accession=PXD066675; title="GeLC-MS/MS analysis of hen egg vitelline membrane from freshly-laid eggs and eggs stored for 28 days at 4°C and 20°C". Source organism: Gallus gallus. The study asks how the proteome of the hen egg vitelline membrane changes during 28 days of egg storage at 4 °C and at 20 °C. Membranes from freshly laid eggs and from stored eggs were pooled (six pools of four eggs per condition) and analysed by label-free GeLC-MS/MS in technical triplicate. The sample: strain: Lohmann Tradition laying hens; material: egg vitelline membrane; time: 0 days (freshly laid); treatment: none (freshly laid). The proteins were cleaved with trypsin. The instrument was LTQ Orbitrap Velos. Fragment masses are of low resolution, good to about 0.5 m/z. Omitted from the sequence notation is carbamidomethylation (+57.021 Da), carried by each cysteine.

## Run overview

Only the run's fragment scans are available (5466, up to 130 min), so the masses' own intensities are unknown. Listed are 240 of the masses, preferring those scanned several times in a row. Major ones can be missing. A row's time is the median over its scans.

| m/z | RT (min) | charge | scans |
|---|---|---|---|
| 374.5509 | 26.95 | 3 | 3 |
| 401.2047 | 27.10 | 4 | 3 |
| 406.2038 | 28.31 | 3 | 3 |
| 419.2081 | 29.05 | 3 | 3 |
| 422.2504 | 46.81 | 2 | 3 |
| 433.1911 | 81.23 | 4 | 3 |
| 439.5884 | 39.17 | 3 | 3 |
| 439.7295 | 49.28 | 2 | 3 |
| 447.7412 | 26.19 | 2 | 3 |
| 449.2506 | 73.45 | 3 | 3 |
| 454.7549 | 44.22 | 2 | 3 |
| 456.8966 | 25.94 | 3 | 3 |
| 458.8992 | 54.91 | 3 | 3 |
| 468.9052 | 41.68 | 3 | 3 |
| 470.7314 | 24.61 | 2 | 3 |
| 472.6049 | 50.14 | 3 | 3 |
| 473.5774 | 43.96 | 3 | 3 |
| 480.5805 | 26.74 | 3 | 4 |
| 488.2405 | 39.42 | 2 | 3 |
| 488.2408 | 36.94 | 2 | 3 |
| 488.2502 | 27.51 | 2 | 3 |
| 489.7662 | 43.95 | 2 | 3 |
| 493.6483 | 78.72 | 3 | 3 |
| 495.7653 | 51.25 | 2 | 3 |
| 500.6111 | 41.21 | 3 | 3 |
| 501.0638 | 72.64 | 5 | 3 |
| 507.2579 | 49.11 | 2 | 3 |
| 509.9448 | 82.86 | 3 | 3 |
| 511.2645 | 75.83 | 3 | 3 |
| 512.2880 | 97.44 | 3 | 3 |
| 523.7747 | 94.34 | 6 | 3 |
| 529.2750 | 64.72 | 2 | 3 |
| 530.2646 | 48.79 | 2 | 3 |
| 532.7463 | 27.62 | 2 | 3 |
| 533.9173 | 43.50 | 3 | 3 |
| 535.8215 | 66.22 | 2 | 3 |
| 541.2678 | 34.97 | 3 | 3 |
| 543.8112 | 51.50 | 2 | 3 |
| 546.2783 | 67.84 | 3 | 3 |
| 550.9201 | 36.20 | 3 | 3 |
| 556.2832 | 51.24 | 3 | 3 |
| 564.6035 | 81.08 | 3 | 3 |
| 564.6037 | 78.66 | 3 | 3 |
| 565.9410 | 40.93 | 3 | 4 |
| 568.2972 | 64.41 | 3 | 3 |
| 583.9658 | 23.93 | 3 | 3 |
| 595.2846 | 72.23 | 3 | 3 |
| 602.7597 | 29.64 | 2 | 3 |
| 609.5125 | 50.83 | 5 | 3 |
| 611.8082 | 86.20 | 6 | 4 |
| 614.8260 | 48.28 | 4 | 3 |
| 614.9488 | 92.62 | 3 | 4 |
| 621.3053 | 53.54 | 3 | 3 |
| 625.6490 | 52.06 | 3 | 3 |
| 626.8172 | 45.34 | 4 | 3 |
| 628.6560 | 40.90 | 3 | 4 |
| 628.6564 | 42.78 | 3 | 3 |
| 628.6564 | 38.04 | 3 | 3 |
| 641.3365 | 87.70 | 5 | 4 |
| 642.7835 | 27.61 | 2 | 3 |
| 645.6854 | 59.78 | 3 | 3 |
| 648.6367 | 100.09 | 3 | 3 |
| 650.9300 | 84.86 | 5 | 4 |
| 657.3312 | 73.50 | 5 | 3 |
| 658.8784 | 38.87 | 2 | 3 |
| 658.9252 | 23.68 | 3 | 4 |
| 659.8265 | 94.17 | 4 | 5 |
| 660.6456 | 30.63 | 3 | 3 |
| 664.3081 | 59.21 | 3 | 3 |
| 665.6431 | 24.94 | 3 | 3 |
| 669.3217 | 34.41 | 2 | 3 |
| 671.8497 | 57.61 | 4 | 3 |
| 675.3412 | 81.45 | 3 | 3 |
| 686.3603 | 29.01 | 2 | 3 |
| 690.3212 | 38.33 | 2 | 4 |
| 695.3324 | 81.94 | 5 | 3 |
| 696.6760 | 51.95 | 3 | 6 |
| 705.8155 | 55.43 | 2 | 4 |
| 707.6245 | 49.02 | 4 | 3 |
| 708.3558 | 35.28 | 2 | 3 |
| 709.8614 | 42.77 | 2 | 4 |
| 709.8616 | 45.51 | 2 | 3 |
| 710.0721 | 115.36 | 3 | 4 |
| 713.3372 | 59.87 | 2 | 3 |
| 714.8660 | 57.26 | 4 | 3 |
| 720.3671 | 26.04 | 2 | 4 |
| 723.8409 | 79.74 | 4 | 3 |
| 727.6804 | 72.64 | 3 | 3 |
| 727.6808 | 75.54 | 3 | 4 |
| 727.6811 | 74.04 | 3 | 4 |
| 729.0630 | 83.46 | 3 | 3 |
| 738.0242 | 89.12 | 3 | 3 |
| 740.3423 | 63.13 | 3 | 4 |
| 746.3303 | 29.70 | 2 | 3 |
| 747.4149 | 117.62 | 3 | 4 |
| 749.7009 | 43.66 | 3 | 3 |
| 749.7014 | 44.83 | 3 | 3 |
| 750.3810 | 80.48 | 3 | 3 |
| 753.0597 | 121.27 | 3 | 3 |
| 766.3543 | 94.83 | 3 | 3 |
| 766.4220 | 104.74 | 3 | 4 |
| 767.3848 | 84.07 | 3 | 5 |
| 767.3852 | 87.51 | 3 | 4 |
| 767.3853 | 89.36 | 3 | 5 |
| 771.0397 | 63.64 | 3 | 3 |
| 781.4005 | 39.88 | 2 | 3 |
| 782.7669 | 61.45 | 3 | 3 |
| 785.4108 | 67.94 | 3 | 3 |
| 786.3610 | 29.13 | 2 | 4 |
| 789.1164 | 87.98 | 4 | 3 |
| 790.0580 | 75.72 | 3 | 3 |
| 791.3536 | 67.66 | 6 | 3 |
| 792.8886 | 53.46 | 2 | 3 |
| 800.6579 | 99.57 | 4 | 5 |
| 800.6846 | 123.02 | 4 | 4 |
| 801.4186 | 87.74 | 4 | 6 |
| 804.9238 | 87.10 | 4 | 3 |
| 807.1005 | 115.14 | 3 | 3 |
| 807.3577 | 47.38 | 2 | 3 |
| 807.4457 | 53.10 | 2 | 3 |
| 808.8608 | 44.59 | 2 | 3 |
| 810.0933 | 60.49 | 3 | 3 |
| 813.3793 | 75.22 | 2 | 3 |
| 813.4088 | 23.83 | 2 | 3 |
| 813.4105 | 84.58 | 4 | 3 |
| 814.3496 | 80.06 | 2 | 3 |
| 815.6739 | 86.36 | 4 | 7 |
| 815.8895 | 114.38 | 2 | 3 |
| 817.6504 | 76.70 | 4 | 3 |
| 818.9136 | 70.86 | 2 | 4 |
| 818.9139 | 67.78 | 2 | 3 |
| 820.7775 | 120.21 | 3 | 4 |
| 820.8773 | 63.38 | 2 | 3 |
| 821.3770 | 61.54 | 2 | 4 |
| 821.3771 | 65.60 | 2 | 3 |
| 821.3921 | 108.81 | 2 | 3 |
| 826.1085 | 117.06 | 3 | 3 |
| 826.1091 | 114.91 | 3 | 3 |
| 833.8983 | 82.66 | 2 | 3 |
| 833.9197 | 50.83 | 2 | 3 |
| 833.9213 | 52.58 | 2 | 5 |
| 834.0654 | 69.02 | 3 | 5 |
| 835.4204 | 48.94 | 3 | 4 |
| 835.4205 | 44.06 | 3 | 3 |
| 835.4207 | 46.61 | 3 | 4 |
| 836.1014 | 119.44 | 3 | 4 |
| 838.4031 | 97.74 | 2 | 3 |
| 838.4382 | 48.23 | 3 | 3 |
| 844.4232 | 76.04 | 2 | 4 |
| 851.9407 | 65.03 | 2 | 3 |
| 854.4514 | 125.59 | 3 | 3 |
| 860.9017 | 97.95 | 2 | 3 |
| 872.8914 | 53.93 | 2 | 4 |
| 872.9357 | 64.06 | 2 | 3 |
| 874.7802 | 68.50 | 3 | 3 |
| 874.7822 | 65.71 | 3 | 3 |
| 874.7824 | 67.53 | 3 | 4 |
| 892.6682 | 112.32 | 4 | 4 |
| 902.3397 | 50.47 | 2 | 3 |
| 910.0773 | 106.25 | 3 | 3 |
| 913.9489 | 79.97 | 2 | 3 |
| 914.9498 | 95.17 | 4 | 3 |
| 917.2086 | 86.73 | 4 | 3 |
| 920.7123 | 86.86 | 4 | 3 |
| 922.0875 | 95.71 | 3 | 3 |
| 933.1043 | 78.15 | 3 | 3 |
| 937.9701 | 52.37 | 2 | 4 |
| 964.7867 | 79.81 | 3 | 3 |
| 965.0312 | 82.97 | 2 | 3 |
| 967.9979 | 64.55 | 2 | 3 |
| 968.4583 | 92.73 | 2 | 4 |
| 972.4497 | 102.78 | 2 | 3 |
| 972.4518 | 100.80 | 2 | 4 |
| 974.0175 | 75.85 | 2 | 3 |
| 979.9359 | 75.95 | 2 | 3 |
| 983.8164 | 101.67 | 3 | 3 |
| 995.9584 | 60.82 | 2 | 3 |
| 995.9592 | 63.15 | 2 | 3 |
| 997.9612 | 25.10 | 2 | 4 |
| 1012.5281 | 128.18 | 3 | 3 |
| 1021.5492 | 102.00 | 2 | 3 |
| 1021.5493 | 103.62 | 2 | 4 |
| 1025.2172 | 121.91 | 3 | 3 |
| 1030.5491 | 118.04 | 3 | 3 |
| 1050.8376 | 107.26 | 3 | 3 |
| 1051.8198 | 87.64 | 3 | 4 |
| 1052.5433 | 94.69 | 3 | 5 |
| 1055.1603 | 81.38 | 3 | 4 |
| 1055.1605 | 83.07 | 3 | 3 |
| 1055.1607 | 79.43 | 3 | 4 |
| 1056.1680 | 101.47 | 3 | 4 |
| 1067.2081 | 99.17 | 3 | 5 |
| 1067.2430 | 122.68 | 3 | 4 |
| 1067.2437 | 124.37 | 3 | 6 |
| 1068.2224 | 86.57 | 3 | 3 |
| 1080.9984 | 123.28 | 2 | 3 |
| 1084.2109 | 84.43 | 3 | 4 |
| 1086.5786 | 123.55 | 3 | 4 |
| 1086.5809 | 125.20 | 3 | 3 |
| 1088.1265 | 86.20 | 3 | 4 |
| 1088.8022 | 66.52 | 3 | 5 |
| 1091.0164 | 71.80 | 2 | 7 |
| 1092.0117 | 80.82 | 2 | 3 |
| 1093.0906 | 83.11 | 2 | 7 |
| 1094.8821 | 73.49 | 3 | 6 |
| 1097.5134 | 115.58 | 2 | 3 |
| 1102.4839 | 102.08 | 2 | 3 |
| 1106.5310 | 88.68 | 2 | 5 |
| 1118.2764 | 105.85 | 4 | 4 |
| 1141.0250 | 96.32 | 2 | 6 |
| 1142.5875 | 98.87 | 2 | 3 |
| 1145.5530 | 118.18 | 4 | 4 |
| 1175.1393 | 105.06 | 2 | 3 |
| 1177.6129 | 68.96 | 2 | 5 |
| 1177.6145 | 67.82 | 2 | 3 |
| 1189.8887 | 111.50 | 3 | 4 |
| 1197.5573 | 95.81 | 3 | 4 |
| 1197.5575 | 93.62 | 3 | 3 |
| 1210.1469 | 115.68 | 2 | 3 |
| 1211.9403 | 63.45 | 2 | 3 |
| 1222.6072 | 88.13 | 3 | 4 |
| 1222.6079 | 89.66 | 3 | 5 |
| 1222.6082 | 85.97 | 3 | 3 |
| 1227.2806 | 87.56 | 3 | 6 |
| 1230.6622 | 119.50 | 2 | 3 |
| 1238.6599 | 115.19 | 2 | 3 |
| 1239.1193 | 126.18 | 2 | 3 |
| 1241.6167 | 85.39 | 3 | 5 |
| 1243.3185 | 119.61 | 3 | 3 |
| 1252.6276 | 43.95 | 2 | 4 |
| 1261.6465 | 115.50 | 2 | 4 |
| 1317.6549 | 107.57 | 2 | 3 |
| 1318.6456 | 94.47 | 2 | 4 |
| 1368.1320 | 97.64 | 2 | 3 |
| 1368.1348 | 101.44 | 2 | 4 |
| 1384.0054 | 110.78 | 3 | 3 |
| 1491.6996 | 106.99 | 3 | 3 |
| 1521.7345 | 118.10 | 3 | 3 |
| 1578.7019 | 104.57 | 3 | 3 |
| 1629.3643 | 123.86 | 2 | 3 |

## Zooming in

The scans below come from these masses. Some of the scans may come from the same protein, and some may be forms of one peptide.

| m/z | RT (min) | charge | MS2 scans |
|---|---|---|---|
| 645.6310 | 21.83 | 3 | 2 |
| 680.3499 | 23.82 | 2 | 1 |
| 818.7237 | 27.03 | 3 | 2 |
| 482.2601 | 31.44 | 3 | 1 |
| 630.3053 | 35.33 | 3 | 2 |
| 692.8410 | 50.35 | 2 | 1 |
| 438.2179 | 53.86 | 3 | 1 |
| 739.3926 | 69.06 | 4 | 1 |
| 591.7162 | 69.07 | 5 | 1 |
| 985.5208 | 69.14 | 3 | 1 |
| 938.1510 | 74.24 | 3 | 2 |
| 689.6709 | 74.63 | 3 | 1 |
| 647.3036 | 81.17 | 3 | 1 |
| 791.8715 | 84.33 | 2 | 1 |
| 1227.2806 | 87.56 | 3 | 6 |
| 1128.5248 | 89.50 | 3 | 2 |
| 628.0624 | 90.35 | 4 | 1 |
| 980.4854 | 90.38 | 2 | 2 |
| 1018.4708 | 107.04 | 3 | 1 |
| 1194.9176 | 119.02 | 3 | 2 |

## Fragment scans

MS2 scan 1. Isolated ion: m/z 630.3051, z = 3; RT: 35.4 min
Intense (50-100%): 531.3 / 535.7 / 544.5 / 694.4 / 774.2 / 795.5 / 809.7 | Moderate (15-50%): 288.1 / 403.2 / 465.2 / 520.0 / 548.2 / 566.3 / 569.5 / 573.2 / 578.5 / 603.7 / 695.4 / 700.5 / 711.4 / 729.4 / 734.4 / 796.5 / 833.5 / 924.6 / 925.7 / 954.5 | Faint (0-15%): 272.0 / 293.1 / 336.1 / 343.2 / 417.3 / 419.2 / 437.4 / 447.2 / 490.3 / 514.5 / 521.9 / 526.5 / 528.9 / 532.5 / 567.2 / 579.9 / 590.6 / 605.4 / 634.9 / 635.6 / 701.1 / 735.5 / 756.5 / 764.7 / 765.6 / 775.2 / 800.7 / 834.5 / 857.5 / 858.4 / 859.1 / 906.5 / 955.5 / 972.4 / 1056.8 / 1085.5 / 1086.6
Possible identities: {"GDVAFIQHSTVEENTGGK": 0.99}
Source protein: Ovotransferrin (P02789)
Marked peaks:
mz,ion
774.2,y14²⁺
809.7,y15²⁺
700.5,y13²⁺
734.4,y7
569.5,b11-H2O²⁺
833.5,y8
520.0,b10-H2O²⁺
578.5,b11²⁺
573.2,y16³⁺
605.4,y6
735.5,y7 isotope
490.3,b5
528.9,b10²⁺
579.9,y11²⁺
859.1,y16²⁺
417.3,y8²⁺
834.5,y8 isotope
272.0,b3
1056.8,b10
634.9,y12-H2O²⁺
343.2,b4
764.7,b14²⁺

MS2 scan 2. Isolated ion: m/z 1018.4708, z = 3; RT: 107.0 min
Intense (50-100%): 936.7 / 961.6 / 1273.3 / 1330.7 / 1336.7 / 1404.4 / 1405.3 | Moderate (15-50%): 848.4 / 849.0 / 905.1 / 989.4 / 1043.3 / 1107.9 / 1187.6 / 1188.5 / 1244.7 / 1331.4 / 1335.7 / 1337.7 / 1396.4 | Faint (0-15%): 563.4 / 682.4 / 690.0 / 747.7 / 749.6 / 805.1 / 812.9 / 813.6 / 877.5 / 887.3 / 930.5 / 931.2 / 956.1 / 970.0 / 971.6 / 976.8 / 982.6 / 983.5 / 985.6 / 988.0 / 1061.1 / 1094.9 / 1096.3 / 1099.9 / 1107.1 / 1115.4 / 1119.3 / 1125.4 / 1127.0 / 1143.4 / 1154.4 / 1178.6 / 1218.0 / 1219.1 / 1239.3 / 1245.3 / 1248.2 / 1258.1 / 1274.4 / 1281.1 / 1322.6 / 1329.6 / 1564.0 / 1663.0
Possible identities: {"FVFDGNCEYILAMDGCNVNRPLSSFK": 0.99}
Source protein: Mucin-6 (MUC6, F1NBL0)
Marked peaks:
mz,ion
1273.3,y22²⁺
936.7,y24³⁺
1404.4,y24²⁺
1330.7,y23²⁺
961.6,y17²⁺
1043.3,y18²⁺
1107.9,y19²⁺
1188.5,b20²⁺
1187.6,y20²⁺
848.4,y15²⁺
905.1,y16²⁺
1244.7,y21²⁺
1115.4,b9-NH3
812.9,y14²⁺
747.7,y13²⁺
1178.6,y20-H2O²⁺
563.4,y5-H2O

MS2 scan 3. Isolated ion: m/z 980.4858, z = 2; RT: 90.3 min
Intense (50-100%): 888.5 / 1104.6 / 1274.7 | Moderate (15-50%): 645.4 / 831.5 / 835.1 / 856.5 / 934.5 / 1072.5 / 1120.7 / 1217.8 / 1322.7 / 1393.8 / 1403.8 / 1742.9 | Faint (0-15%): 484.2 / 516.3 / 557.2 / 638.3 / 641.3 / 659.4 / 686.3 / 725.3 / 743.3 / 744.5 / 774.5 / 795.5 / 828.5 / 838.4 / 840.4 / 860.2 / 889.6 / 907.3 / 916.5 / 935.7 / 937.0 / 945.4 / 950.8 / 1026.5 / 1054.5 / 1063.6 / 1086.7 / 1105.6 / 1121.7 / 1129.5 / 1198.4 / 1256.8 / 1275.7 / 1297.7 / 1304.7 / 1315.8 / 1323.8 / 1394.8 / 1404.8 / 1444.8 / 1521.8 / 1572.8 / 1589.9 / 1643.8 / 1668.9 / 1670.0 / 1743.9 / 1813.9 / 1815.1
Possible identities: {"GAIEWEGIESGSVEQAVAK": 0.99}
Source protein: Ovotransferrin (P02789)
Marked peaks:
mz,ion
1104.6,y11
1274.7,y13
888.5,y9
856.5,b8
1403.8,y14
1742.9,b17
1072.5,b10
831.5,y8
645.4,y6
1217.8,y12
795.5,y15²⁺
838.4,b8-H2O
1105.6,y11 isotope
1275.7,y13 isotope
744.5,y7
1589.9,y15
686.3,b6
1086.7,y11-H2O
1813.9,b18
1643.8,b16
743.3,b7
1129.5,b11
1572.8,b15
1297.7,b13-H2O
1743.9,b17 isotope
860.2,y16²⁺
1315.8,b13
916.5,y17²⁺
889.6,y9 isotope
516.3,y5
1815.1,b18 isotope
725.3,b7-H2O
1256.8,y13-H2O
1444.8,b14
828.5,a8
1198.4,b12-H2O
557.2,b5
1404.8,y14 isotope
1054.5,b10-H2O

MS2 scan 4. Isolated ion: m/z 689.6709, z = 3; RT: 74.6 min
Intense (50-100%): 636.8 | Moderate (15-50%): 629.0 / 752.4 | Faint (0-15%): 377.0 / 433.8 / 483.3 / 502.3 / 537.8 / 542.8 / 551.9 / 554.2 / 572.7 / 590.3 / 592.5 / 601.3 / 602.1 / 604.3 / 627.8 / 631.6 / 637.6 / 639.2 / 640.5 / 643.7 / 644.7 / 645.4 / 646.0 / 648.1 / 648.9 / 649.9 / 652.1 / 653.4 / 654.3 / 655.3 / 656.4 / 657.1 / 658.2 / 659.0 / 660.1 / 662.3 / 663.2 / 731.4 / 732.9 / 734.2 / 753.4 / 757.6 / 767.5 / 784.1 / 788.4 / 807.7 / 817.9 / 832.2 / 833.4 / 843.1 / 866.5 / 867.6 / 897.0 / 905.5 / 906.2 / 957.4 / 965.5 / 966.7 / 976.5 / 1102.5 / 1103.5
Possible identities: {"GTVFETCHAVVNPTPFYK": 0.99}
Source protein: Mucin-6 (MUC6, F1NBL0)
Marked peaks:
mz,ion
636.8,y11²⁺
752.4,y6
965.5,y8
905.5,y15²⁺
832.2,y14²⁺
592.5,b11-H2O²⁺
866.5,y7
753.4,y6 isotope
655.3,y5
551.9,b10²⁺
542.8,b10-H2O²⁺
658.2,b12²⁺
966.7,y8 isotope
1102.5,b10
601.3,b11²⁺
867.6,y7 isotope
656.4,y5 isotope
1103.5,b10 isotope
502.3,b9²⁺

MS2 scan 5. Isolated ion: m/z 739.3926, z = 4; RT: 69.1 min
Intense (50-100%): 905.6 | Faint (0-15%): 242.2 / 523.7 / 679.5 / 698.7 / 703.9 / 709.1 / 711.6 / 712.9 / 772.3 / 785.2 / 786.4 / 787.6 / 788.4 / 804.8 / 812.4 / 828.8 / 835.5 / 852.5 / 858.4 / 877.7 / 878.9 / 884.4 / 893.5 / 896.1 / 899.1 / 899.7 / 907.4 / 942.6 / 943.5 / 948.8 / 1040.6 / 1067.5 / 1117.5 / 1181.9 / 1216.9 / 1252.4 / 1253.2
Possible identities: {"LKPIAAEVYEHTEGSTTSYYAVAVVKK": 0.90}
Source protein: Ovotransferrin (P02789)
Marked peaks:
mz,ion
852.5,y16²⁺
709.1,y13²⁺
877.7,y8

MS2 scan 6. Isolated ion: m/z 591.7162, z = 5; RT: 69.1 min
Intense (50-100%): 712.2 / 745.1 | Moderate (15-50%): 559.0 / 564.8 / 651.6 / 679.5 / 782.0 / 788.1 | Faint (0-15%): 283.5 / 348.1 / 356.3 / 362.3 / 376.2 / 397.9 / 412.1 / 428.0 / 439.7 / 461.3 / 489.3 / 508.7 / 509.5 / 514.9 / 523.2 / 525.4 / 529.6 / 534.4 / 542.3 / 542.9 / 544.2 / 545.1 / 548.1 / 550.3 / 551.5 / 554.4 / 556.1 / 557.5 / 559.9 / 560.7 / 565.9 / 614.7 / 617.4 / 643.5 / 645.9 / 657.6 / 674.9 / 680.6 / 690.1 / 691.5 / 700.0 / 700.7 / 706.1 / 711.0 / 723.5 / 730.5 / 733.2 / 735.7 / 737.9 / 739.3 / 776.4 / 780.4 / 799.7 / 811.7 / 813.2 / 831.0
Possible identities: {"LKPIAAEVYEHTEGSTTSYYAVAVVKK": 0.99}
Source protein: Ovotransferrin (P02789)
Marked peaks:
mz,ion
712.2,y19³⁺
745.1,y20³⁺
788.1,y21³⁺
564.8,y10²⁺
657.6,y18³⁺
700.0,y13-H2O²⁺
811.7,y22³⁺
723.5,b7
643.5,y6

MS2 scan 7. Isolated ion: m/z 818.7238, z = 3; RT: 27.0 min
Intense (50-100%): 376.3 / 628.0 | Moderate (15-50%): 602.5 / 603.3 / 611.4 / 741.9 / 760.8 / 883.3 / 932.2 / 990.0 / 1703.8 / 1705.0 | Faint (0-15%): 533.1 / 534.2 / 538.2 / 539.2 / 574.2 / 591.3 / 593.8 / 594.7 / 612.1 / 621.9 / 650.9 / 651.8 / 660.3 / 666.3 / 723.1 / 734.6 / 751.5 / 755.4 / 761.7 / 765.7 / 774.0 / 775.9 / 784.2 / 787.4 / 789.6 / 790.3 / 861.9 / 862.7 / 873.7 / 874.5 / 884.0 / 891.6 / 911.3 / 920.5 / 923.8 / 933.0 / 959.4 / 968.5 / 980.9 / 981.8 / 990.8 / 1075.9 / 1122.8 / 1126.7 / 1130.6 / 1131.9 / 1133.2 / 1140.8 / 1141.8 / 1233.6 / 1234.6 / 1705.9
Possible identities: {"SSGGGLDVSQTEDRQADGRYTVR": 0.90}
Source protein: Ig-like domain-containing protein (A0A8V0XEJ5)
Marked peaks:
mz,ion
376.3,y6²⁺
628.0,y16³⁺
760.8,y21³⁺ or b22³⁺
1703.8,b17
990.0,y17-NH3²⁺ or y17-H2O²⁺
611.4,y10²⁺
1705.0,b17 isotope
932.2,y16-H2O²⁺
741.9,y20³⁺
1140.8,y21²⁺ or b22²⁺
723.1,y19³⁺
751.5,y6
784.2,y13²⁺
538.2,y4
920.5,y8-NH3
666.3,y17³⁺
1233.6,b13
1234.6,b13 isotope
891.6,y15²⁺
574.2,b7

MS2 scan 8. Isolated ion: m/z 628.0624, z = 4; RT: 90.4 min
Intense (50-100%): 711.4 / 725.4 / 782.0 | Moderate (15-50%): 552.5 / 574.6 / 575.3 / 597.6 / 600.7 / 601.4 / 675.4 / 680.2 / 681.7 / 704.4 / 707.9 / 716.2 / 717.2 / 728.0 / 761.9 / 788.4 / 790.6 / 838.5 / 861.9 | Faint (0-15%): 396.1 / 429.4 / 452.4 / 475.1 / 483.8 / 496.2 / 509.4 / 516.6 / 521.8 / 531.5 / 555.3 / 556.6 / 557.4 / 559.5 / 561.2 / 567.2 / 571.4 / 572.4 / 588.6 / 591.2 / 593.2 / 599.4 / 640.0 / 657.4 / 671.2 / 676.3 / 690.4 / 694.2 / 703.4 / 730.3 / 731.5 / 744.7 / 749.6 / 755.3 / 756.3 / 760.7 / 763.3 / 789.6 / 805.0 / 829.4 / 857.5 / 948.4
Possible identities: {"MDDPSEICLSEEISIPAIPHKK": 0.99}
Source protein: Mucin-6 (MUC6, F1NBL0)
Marked peaks:
mz,ion
725.4,y13²⁺
861.9,y15²⁺
675.4,b6
681.7,y12²⁺
788.4,b7
790.6,y7
676.3,b6 isotope
509.4,y4
789.6,b7 isotope
948.4,b8

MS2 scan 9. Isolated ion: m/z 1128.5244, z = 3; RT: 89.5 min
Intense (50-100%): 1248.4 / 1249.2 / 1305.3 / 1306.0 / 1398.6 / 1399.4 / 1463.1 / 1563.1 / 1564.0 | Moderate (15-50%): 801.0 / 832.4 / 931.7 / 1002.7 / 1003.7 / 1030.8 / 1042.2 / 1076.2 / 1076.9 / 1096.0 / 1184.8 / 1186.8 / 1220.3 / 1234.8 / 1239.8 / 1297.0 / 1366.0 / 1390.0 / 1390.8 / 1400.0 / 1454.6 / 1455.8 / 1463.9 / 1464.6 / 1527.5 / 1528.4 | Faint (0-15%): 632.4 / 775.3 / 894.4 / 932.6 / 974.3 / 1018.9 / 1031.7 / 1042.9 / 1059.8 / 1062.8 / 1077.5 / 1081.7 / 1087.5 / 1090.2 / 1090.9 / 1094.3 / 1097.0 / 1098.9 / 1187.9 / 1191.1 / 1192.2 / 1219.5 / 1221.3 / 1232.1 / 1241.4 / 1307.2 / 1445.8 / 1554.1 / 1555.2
Possible identities: {"VCAEEWNGGETFGCSVREEGVVVAEESIRK": 0.99}
Source protein: Ig-like domain-containing protein (A0A8V0XEJ5)
Marked peaks:
mz,ion
1398.6,y25²⁺
1248.4,y23²⁺
1463.1,y26²⁺
1305.3,y24²⁺
1563.1,y28²⁺
1002.7,y18²⁺
931.7,y8
1527.5,y27²⁺
1076.2,y19²⁺
1030.8,y9
1186.8,y11
832.4,y7
801.0,y14²⁺
1219.5,y22²⁺
894.4,y16²⁺
1191.1,y21²⁺
974.3,y17²⁺
1031.7,y9 isotope
932.6,y8 isotope
775.3,b6
1187.9,y11 isotope
632.4,y5

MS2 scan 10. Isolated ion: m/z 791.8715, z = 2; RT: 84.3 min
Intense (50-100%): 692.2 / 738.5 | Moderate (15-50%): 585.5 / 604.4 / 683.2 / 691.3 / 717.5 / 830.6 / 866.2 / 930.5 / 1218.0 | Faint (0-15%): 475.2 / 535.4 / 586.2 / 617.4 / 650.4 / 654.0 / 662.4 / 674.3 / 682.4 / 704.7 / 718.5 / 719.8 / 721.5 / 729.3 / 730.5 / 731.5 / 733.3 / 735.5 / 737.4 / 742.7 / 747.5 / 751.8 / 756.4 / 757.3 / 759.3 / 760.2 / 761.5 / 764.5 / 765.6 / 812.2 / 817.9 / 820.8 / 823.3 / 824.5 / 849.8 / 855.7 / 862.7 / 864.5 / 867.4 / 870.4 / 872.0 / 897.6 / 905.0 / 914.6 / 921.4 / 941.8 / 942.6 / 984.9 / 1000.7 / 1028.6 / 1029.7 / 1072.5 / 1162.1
Possible identities: {"TCSSM(ox)GLILENWR": 0.90}
Source protein: Mucin-6 (MUC6, F1NBL0)
Marked peaks:
mz,ion
717.5,y5
830.6,y6
604.4,y4
735.5,b7-H2O
718.5,y5 isotope
1000.7,y8
475.2,y3

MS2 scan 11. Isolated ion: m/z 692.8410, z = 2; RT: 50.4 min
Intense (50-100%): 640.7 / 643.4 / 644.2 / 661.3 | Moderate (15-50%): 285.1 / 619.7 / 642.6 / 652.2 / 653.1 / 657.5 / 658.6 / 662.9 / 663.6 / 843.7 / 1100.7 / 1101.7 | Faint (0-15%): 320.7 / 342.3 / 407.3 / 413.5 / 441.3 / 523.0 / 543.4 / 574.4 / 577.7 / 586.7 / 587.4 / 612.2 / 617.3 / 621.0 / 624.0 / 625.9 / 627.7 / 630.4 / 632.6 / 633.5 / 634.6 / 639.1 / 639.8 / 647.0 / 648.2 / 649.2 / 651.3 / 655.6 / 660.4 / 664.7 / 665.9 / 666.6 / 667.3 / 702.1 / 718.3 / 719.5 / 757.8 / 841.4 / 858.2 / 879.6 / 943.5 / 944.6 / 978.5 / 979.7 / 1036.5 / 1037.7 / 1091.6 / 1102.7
Possible identities: {"FHGVCTYILM(ox)K": 0.90}
Source protein: Mucin-6 (MUC6, F1NBL0)
Marked peaks:
mz,ion
1100.7,y9
285.1,b2
619.7,y10²⁺
1101.7,y9 isotope
944.6,y7
441.3,b4
407.3,y3
978.5,b8
342.3,b3
1091.6,b9

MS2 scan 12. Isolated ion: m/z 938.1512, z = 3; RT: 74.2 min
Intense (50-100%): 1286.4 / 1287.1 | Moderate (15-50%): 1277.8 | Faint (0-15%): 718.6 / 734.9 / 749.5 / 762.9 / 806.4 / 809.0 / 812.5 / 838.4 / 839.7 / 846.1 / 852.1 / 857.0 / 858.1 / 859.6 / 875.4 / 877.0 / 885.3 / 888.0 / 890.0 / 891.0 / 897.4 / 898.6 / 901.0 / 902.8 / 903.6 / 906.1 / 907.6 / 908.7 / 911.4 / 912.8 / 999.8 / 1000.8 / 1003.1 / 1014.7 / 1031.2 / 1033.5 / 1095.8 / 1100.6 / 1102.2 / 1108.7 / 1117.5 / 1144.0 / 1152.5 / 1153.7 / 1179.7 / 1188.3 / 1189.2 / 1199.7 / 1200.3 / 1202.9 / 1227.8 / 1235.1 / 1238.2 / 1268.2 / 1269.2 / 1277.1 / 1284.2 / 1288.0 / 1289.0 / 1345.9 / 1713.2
Possible identities: {"LKPVAAEVYEHTEGSTTSYYAVAVVK": 0.99}
Source protein: a variant or close relative of Ovotransferrin (P02789)
Marked peaks:
mz,ion
1286.4,y24²⁺
858.1,y24³⁺
1188.3,y22²⁺
1100.6,y10 or b10
898.6,b17-H2O²⁺
852.1,y24-H2O³⁺ or y24-NH3³⁺
907.6,b17²⁺
1284.2,b24²⁺
1152.5,y21²⁺
749.5,y7
1003.1,y18²⁺
806.4,b15²⁺

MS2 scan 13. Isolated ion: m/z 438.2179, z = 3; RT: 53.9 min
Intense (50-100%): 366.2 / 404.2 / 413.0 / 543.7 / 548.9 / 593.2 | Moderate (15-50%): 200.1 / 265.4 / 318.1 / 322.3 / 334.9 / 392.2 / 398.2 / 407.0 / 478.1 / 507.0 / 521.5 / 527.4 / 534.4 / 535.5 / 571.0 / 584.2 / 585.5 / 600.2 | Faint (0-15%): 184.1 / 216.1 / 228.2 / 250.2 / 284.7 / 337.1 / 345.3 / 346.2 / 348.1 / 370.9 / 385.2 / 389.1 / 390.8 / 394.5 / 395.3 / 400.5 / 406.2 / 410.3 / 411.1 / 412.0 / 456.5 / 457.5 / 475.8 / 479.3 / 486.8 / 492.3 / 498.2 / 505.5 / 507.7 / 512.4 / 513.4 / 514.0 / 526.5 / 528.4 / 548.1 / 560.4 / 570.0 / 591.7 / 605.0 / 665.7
Possible identities: no peptide assigned

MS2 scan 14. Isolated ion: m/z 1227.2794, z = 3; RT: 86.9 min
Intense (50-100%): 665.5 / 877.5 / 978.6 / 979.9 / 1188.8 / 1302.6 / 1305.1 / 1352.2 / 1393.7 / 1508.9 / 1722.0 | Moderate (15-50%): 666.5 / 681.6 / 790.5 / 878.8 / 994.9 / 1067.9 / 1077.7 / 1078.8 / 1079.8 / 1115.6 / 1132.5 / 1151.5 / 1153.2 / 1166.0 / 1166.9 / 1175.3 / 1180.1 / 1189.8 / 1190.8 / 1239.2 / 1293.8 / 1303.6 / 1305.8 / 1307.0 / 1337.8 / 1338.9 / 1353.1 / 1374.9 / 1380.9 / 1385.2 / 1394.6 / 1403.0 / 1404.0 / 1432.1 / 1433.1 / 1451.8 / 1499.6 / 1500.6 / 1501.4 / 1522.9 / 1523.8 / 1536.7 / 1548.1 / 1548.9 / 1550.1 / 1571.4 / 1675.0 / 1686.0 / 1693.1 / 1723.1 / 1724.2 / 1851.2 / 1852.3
Possible identities: none found

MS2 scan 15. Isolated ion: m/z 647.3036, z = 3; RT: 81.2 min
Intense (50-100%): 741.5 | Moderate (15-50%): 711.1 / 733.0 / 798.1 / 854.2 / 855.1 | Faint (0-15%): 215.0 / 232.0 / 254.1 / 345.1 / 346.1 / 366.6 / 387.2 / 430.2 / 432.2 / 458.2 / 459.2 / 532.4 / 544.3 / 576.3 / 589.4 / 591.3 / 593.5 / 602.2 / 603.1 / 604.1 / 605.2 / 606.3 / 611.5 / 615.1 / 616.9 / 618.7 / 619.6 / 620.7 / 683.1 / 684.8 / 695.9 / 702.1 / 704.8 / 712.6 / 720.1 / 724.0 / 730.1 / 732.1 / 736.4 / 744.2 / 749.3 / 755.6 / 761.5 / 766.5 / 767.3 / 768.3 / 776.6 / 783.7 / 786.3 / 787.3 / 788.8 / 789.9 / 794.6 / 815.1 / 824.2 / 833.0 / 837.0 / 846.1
Possible identities: {"AEPHHQGHYQCILLGR with an aluminium ion in place of three protons (+23.958 Da); the site is not settled": 0.90}
Source protein: Mucosal vascular addressin cell adhesion molecule 1 (MADCAM1, A0A8V1AGG7)
Marked peaks:
mz,ion
741.5,y12²⁺
798.1,b13²⁺
855.1,b14²⁺
345.1,y3
846.1,b14-H2O²⁺
458.2,y4
232.0,y2

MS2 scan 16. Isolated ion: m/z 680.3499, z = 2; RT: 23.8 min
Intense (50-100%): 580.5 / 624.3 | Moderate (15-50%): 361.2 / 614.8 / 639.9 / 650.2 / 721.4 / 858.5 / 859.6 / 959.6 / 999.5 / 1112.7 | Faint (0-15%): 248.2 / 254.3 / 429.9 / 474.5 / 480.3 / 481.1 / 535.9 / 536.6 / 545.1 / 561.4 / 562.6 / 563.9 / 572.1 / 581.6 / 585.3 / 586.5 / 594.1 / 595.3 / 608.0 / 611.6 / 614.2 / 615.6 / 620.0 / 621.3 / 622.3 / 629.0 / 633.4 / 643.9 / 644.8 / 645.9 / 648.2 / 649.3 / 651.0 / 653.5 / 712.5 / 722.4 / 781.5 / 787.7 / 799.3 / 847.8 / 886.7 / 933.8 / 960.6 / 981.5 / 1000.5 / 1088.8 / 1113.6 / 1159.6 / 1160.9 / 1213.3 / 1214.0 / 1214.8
Possible identities: {"ISAETHCSILTK": 0.99}
Source protein: Mucin-6 (MUC6, F1NBL0)
Marked peaks:
mz,ion
624.3,y11²⁺
580.5,y10²⁺
858.5,y7
959.6,y8
721.4,y6
999.5,b9
1112.7,b10
859.6,y7 isotope
361.2,y3 or y6²⁺
480.3,y8²⁺
561.4,y5
248.2,y2
960.6,y8 isotope
535.9,y9-H2O²⁺
981.5,b9-H2O
722.4,y6 isotope
1000.5,b9 isotope
1113.6,b10 isotope
1159.6,y10
799.3,b7
621.3,b6-H2O
562.6,y5 isotope
474.5,y4
429.9,y7²⁺
254.3,b3-H2O

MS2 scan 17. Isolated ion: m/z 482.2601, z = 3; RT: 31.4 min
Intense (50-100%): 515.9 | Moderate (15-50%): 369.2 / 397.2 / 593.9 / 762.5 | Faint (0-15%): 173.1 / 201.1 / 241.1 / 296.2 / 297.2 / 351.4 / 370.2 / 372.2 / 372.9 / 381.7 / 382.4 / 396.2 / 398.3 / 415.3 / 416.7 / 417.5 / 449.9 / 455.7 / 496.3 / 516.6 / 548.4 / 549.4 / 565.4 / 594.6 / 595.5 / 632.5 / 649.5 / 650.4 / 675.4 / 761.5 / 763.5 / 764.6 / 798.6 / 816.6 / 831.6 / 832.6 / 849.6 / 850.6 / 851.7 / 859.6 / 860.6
Possible identities: {"EEGVVVAEESIRK": 0.99}
Source protein: Ig-like domain-containing protein (A0A8V0XEJ5)
Marked peaks:
mz,ion
515.9,y9²⁺
593.9,y11²⁺
397.2,b4-H2O
649.5,y12-H2O²⁺
416.7,y7²⁺
241.1,b2-H2O
496.3,b5-H2O
565.4,y10²⁺
832.6,y7

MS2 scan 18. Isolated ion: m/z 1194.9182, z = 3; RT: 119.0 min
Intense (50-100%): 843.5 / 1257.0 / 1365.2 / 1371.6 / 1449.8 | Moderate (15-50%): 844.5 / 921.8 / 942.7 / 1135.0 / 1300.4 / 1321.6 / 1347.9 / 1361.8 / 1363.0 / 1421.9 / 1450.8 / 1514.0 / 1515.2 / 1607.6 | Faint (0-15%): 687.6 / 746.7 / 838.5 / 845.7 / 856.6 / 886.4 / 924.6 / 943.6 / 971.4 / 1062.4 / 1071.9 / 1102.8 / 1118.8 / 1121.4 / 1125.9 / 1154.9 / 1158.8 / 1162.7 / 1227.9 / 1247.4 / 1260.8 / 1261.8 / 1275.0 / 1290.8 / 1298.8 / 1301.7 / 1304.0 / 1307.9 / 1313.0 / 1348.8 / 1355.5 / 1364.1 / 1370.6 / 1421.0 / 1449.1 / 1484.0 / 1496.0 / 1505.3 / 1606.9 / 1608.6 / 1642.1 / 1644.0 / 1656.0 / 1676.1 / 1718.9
Relative to scan 3, the neutral mass is about 1622.78 Da heavier. Shared peaks include scan 3's b8 and b16. Moved by the same mass, divided by the ion's charge: scan 3's y15²⁺ to 1606.9 (y30²⁺ here).
Possible identities: {"GAIEWEGIESGSVEQAVAKFFSASCVPGATIEQK": 0.90}
Source protein: Ovotransferrin (P02789)
Marked peaks:
mz,ion
843.5,y8
844.5,y8 isotope
1514.0,y29²⁺
1361.8,b26-H2O²⁺
1135.0,y21²⁺
1347.9,y13
942.7,y9
1260.8,y12
1355.5,y26-H2O²⁺
1421.0,y27²⁺
1125.9,y21-H2O²⁺
1642.1,y15
1102.8,y10
1348.8,y13 isotope
1118.8,b21²⁺
1261.8,y12 isotope
1227.9,y23²⁺
1247.4,y24-H2O²⁺
1290.8,y25-H2O²⁺
838.5,b8-H2O
943.6,y9 isotope
1370.6,b26²⁺
1606.9,y30²⁺
1644.0,b16
1071.9,y30³⁺
856.6,b8
924.6,y9-H2O

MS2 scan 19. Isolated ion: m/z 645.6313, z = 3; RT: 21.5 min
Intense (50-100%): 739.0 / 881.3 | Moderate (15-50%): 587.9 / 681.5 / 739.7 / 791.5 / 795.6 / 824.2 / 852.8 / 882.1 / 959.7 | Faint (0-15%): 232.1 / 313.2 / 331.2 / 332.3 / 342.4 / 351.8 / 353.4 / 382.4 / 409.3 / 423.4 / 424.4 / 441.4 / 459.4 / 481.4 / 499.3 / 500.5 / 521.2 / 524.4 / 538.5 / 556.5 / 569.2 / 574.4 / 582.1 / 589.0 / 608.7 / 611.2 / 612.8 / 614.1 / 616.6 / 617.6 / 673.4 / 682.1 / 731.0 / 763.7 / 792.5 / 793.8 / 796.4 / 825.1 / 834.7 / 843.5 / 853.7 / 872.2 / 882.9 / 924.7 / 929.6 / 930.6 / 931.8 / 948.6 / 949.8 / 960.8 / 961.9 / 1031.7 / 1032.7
Possible identities: {"SSGGGLDVSQTEDRQADGR": 0.99}
Source protein: Ig-like domain-containing protein (A0A8V0XEJ5)
Marked peaks:
mz,ion
881.3,y17²⁺ or b18²⁺
739.0,y13²⁺
852.8,y16²⁺ or b17²⁺
587.9,y17³⁺ or y10²⁺
824.2,y15²⁺
681.5,y12²⁺
795.6,y14²⁺
232.1,y2 or b3
616.6,y18³⁺
524.4,y9²⁺
574.4,b7
673.4,b8
459.4,b6

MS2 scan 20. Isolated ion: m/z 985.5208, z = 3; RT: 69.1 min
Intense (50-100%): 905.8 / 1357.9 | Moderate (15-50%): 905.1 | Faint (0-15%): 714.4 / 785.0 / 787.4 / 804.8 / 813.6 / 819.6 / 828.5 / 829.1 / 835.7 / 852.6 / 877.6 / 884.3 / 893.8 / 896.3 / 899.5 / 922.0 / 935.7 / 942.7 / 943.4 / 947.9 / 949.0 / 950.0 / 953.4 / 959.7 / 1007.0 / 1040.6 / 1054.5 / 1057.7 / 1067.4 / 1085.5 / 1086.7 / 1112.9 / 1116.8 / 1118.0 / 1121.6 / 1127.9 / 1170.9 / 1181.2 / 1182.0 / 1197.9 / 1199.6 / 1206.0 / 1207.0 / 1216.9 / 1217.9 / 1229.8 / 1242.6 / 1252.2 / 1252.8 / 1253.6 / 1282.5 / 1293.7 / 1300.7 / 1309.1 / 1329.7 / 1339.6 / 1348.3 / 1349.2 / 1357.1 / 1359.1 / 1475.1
Possible identities: {"LKPIAAEVYEHTEGSTTSYYAVAVVKK": 0.99}
Source protein: Ovotransferrin (P02789)
Marked peaks:
mz,ion
905.1,y25³⁺
1357.1,y25²⁺
1216.9,y22²⁺
829.1,y23-H2O³⁺
877.6,y8
1181.2,y21²⁺
1252.2,y23²⁺
1040.6,y9
1329.7,y12
714.4,y7
852.6,y16²⁺

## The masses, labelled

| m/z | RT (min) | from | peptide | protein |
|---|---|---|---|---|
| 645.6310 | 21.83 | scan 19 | SSGGGLDVSQTEDRQADGR | Ig-like domain-containing protein (A0A8V0XEJ5) |
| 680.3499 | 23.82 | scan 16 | ISAETHCSILTK | MUC6 |
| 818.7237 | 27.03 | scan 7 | SSGGGLDVSQTEDRQADGRYTVR | Ig-like domain-containing protein (A0A8V0XEJ5) |
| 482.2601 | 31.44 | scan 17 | EEGVVVAEESIRK | Ig-like domain-containing protein (A0A8V0XEJ5) |
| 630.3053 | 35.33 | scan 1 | GDVAFIQHSTVEENTGGK | Ovotransferrin (P02789) |
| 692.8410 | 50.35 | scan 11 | FHGVCTYILM(ox)K | MUC6 |
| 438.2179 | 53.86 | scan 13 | not assigned | - |
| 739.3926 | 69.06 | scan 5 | LKPIAAEVYEHTEGSTTSYYAVAVVKK | Ovotransferrin (P02789) |
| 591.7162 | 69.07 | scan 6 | LKPIAAEVYEHTEGSTTSYYAVAVVKK | Ovotransferrin (P02789) |
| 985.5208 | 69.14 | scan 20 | LKPIAAEVYEHTEGSTTSYYAVAVVKK | Ovotransferrin (P02789) |
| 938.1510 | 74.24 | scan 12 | LKPVAAEVYEHTEGSTTSYYAVAVVK | a variant or close relative of Ovotransferrin (P02789) |
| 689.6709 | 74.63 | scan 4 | GTVFETCHAVVNPTPFYK | MUC6 |
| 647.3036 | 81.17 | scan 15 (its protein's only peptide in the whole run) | AEPHHQGHYQCILLGR and an aluminium ion in place of three protons (+23.958 Da), position not fixed by the fragments | MADCAM1 (rests on one peptide) |
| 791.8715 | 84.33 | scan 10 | TCSSM(ox)GLILENWR | MUC6 |
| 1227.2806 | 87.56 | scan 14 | not assigned | - |
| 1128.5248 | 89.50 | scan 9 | VCAEEWNGGETFGCSVREEGVVVAEESIRK | Ig-like domain-containing protein (A0A8V0XEJ5) |
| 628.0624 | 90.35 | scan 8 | MDDPSEICLSEEISIPAIPHKK | MUC6 |
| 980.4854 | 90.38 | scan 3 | GAIEWEGIESGSVEQAVAK | Ovotransferrin (P02789) |
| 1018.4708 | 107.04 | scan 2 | FVFDGNCEYILAMDGCNVNRPLSSFK | MUC6 |
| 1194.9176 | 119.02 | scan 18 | GAIEWEGIESGSVEQAVAKFFSASCVPGATIEQK | Ovotransferrin (P02789) |

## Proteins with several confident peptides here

- Scans 1, 3, 5, 6, 12, 18 and 20: 5 peptides of Ovotransferrin (P02789) or of its close relatives.
- Scans 2, 4, 8, 10, 11 and 16: 6 peptides of Mucin-6 (MUC6, F1NBL0). These scans cover residues 161-182, 370-380, 541-552, 554-571, 597-609 and 839-864 of its 1185 residues.
- Scans 7, 9, 17 and 19: 4 peptides of Ig-like domain-containing protein (A0A8V0XEJ5). These scans cover residues 160-182 and 187-216 of its 275 residues.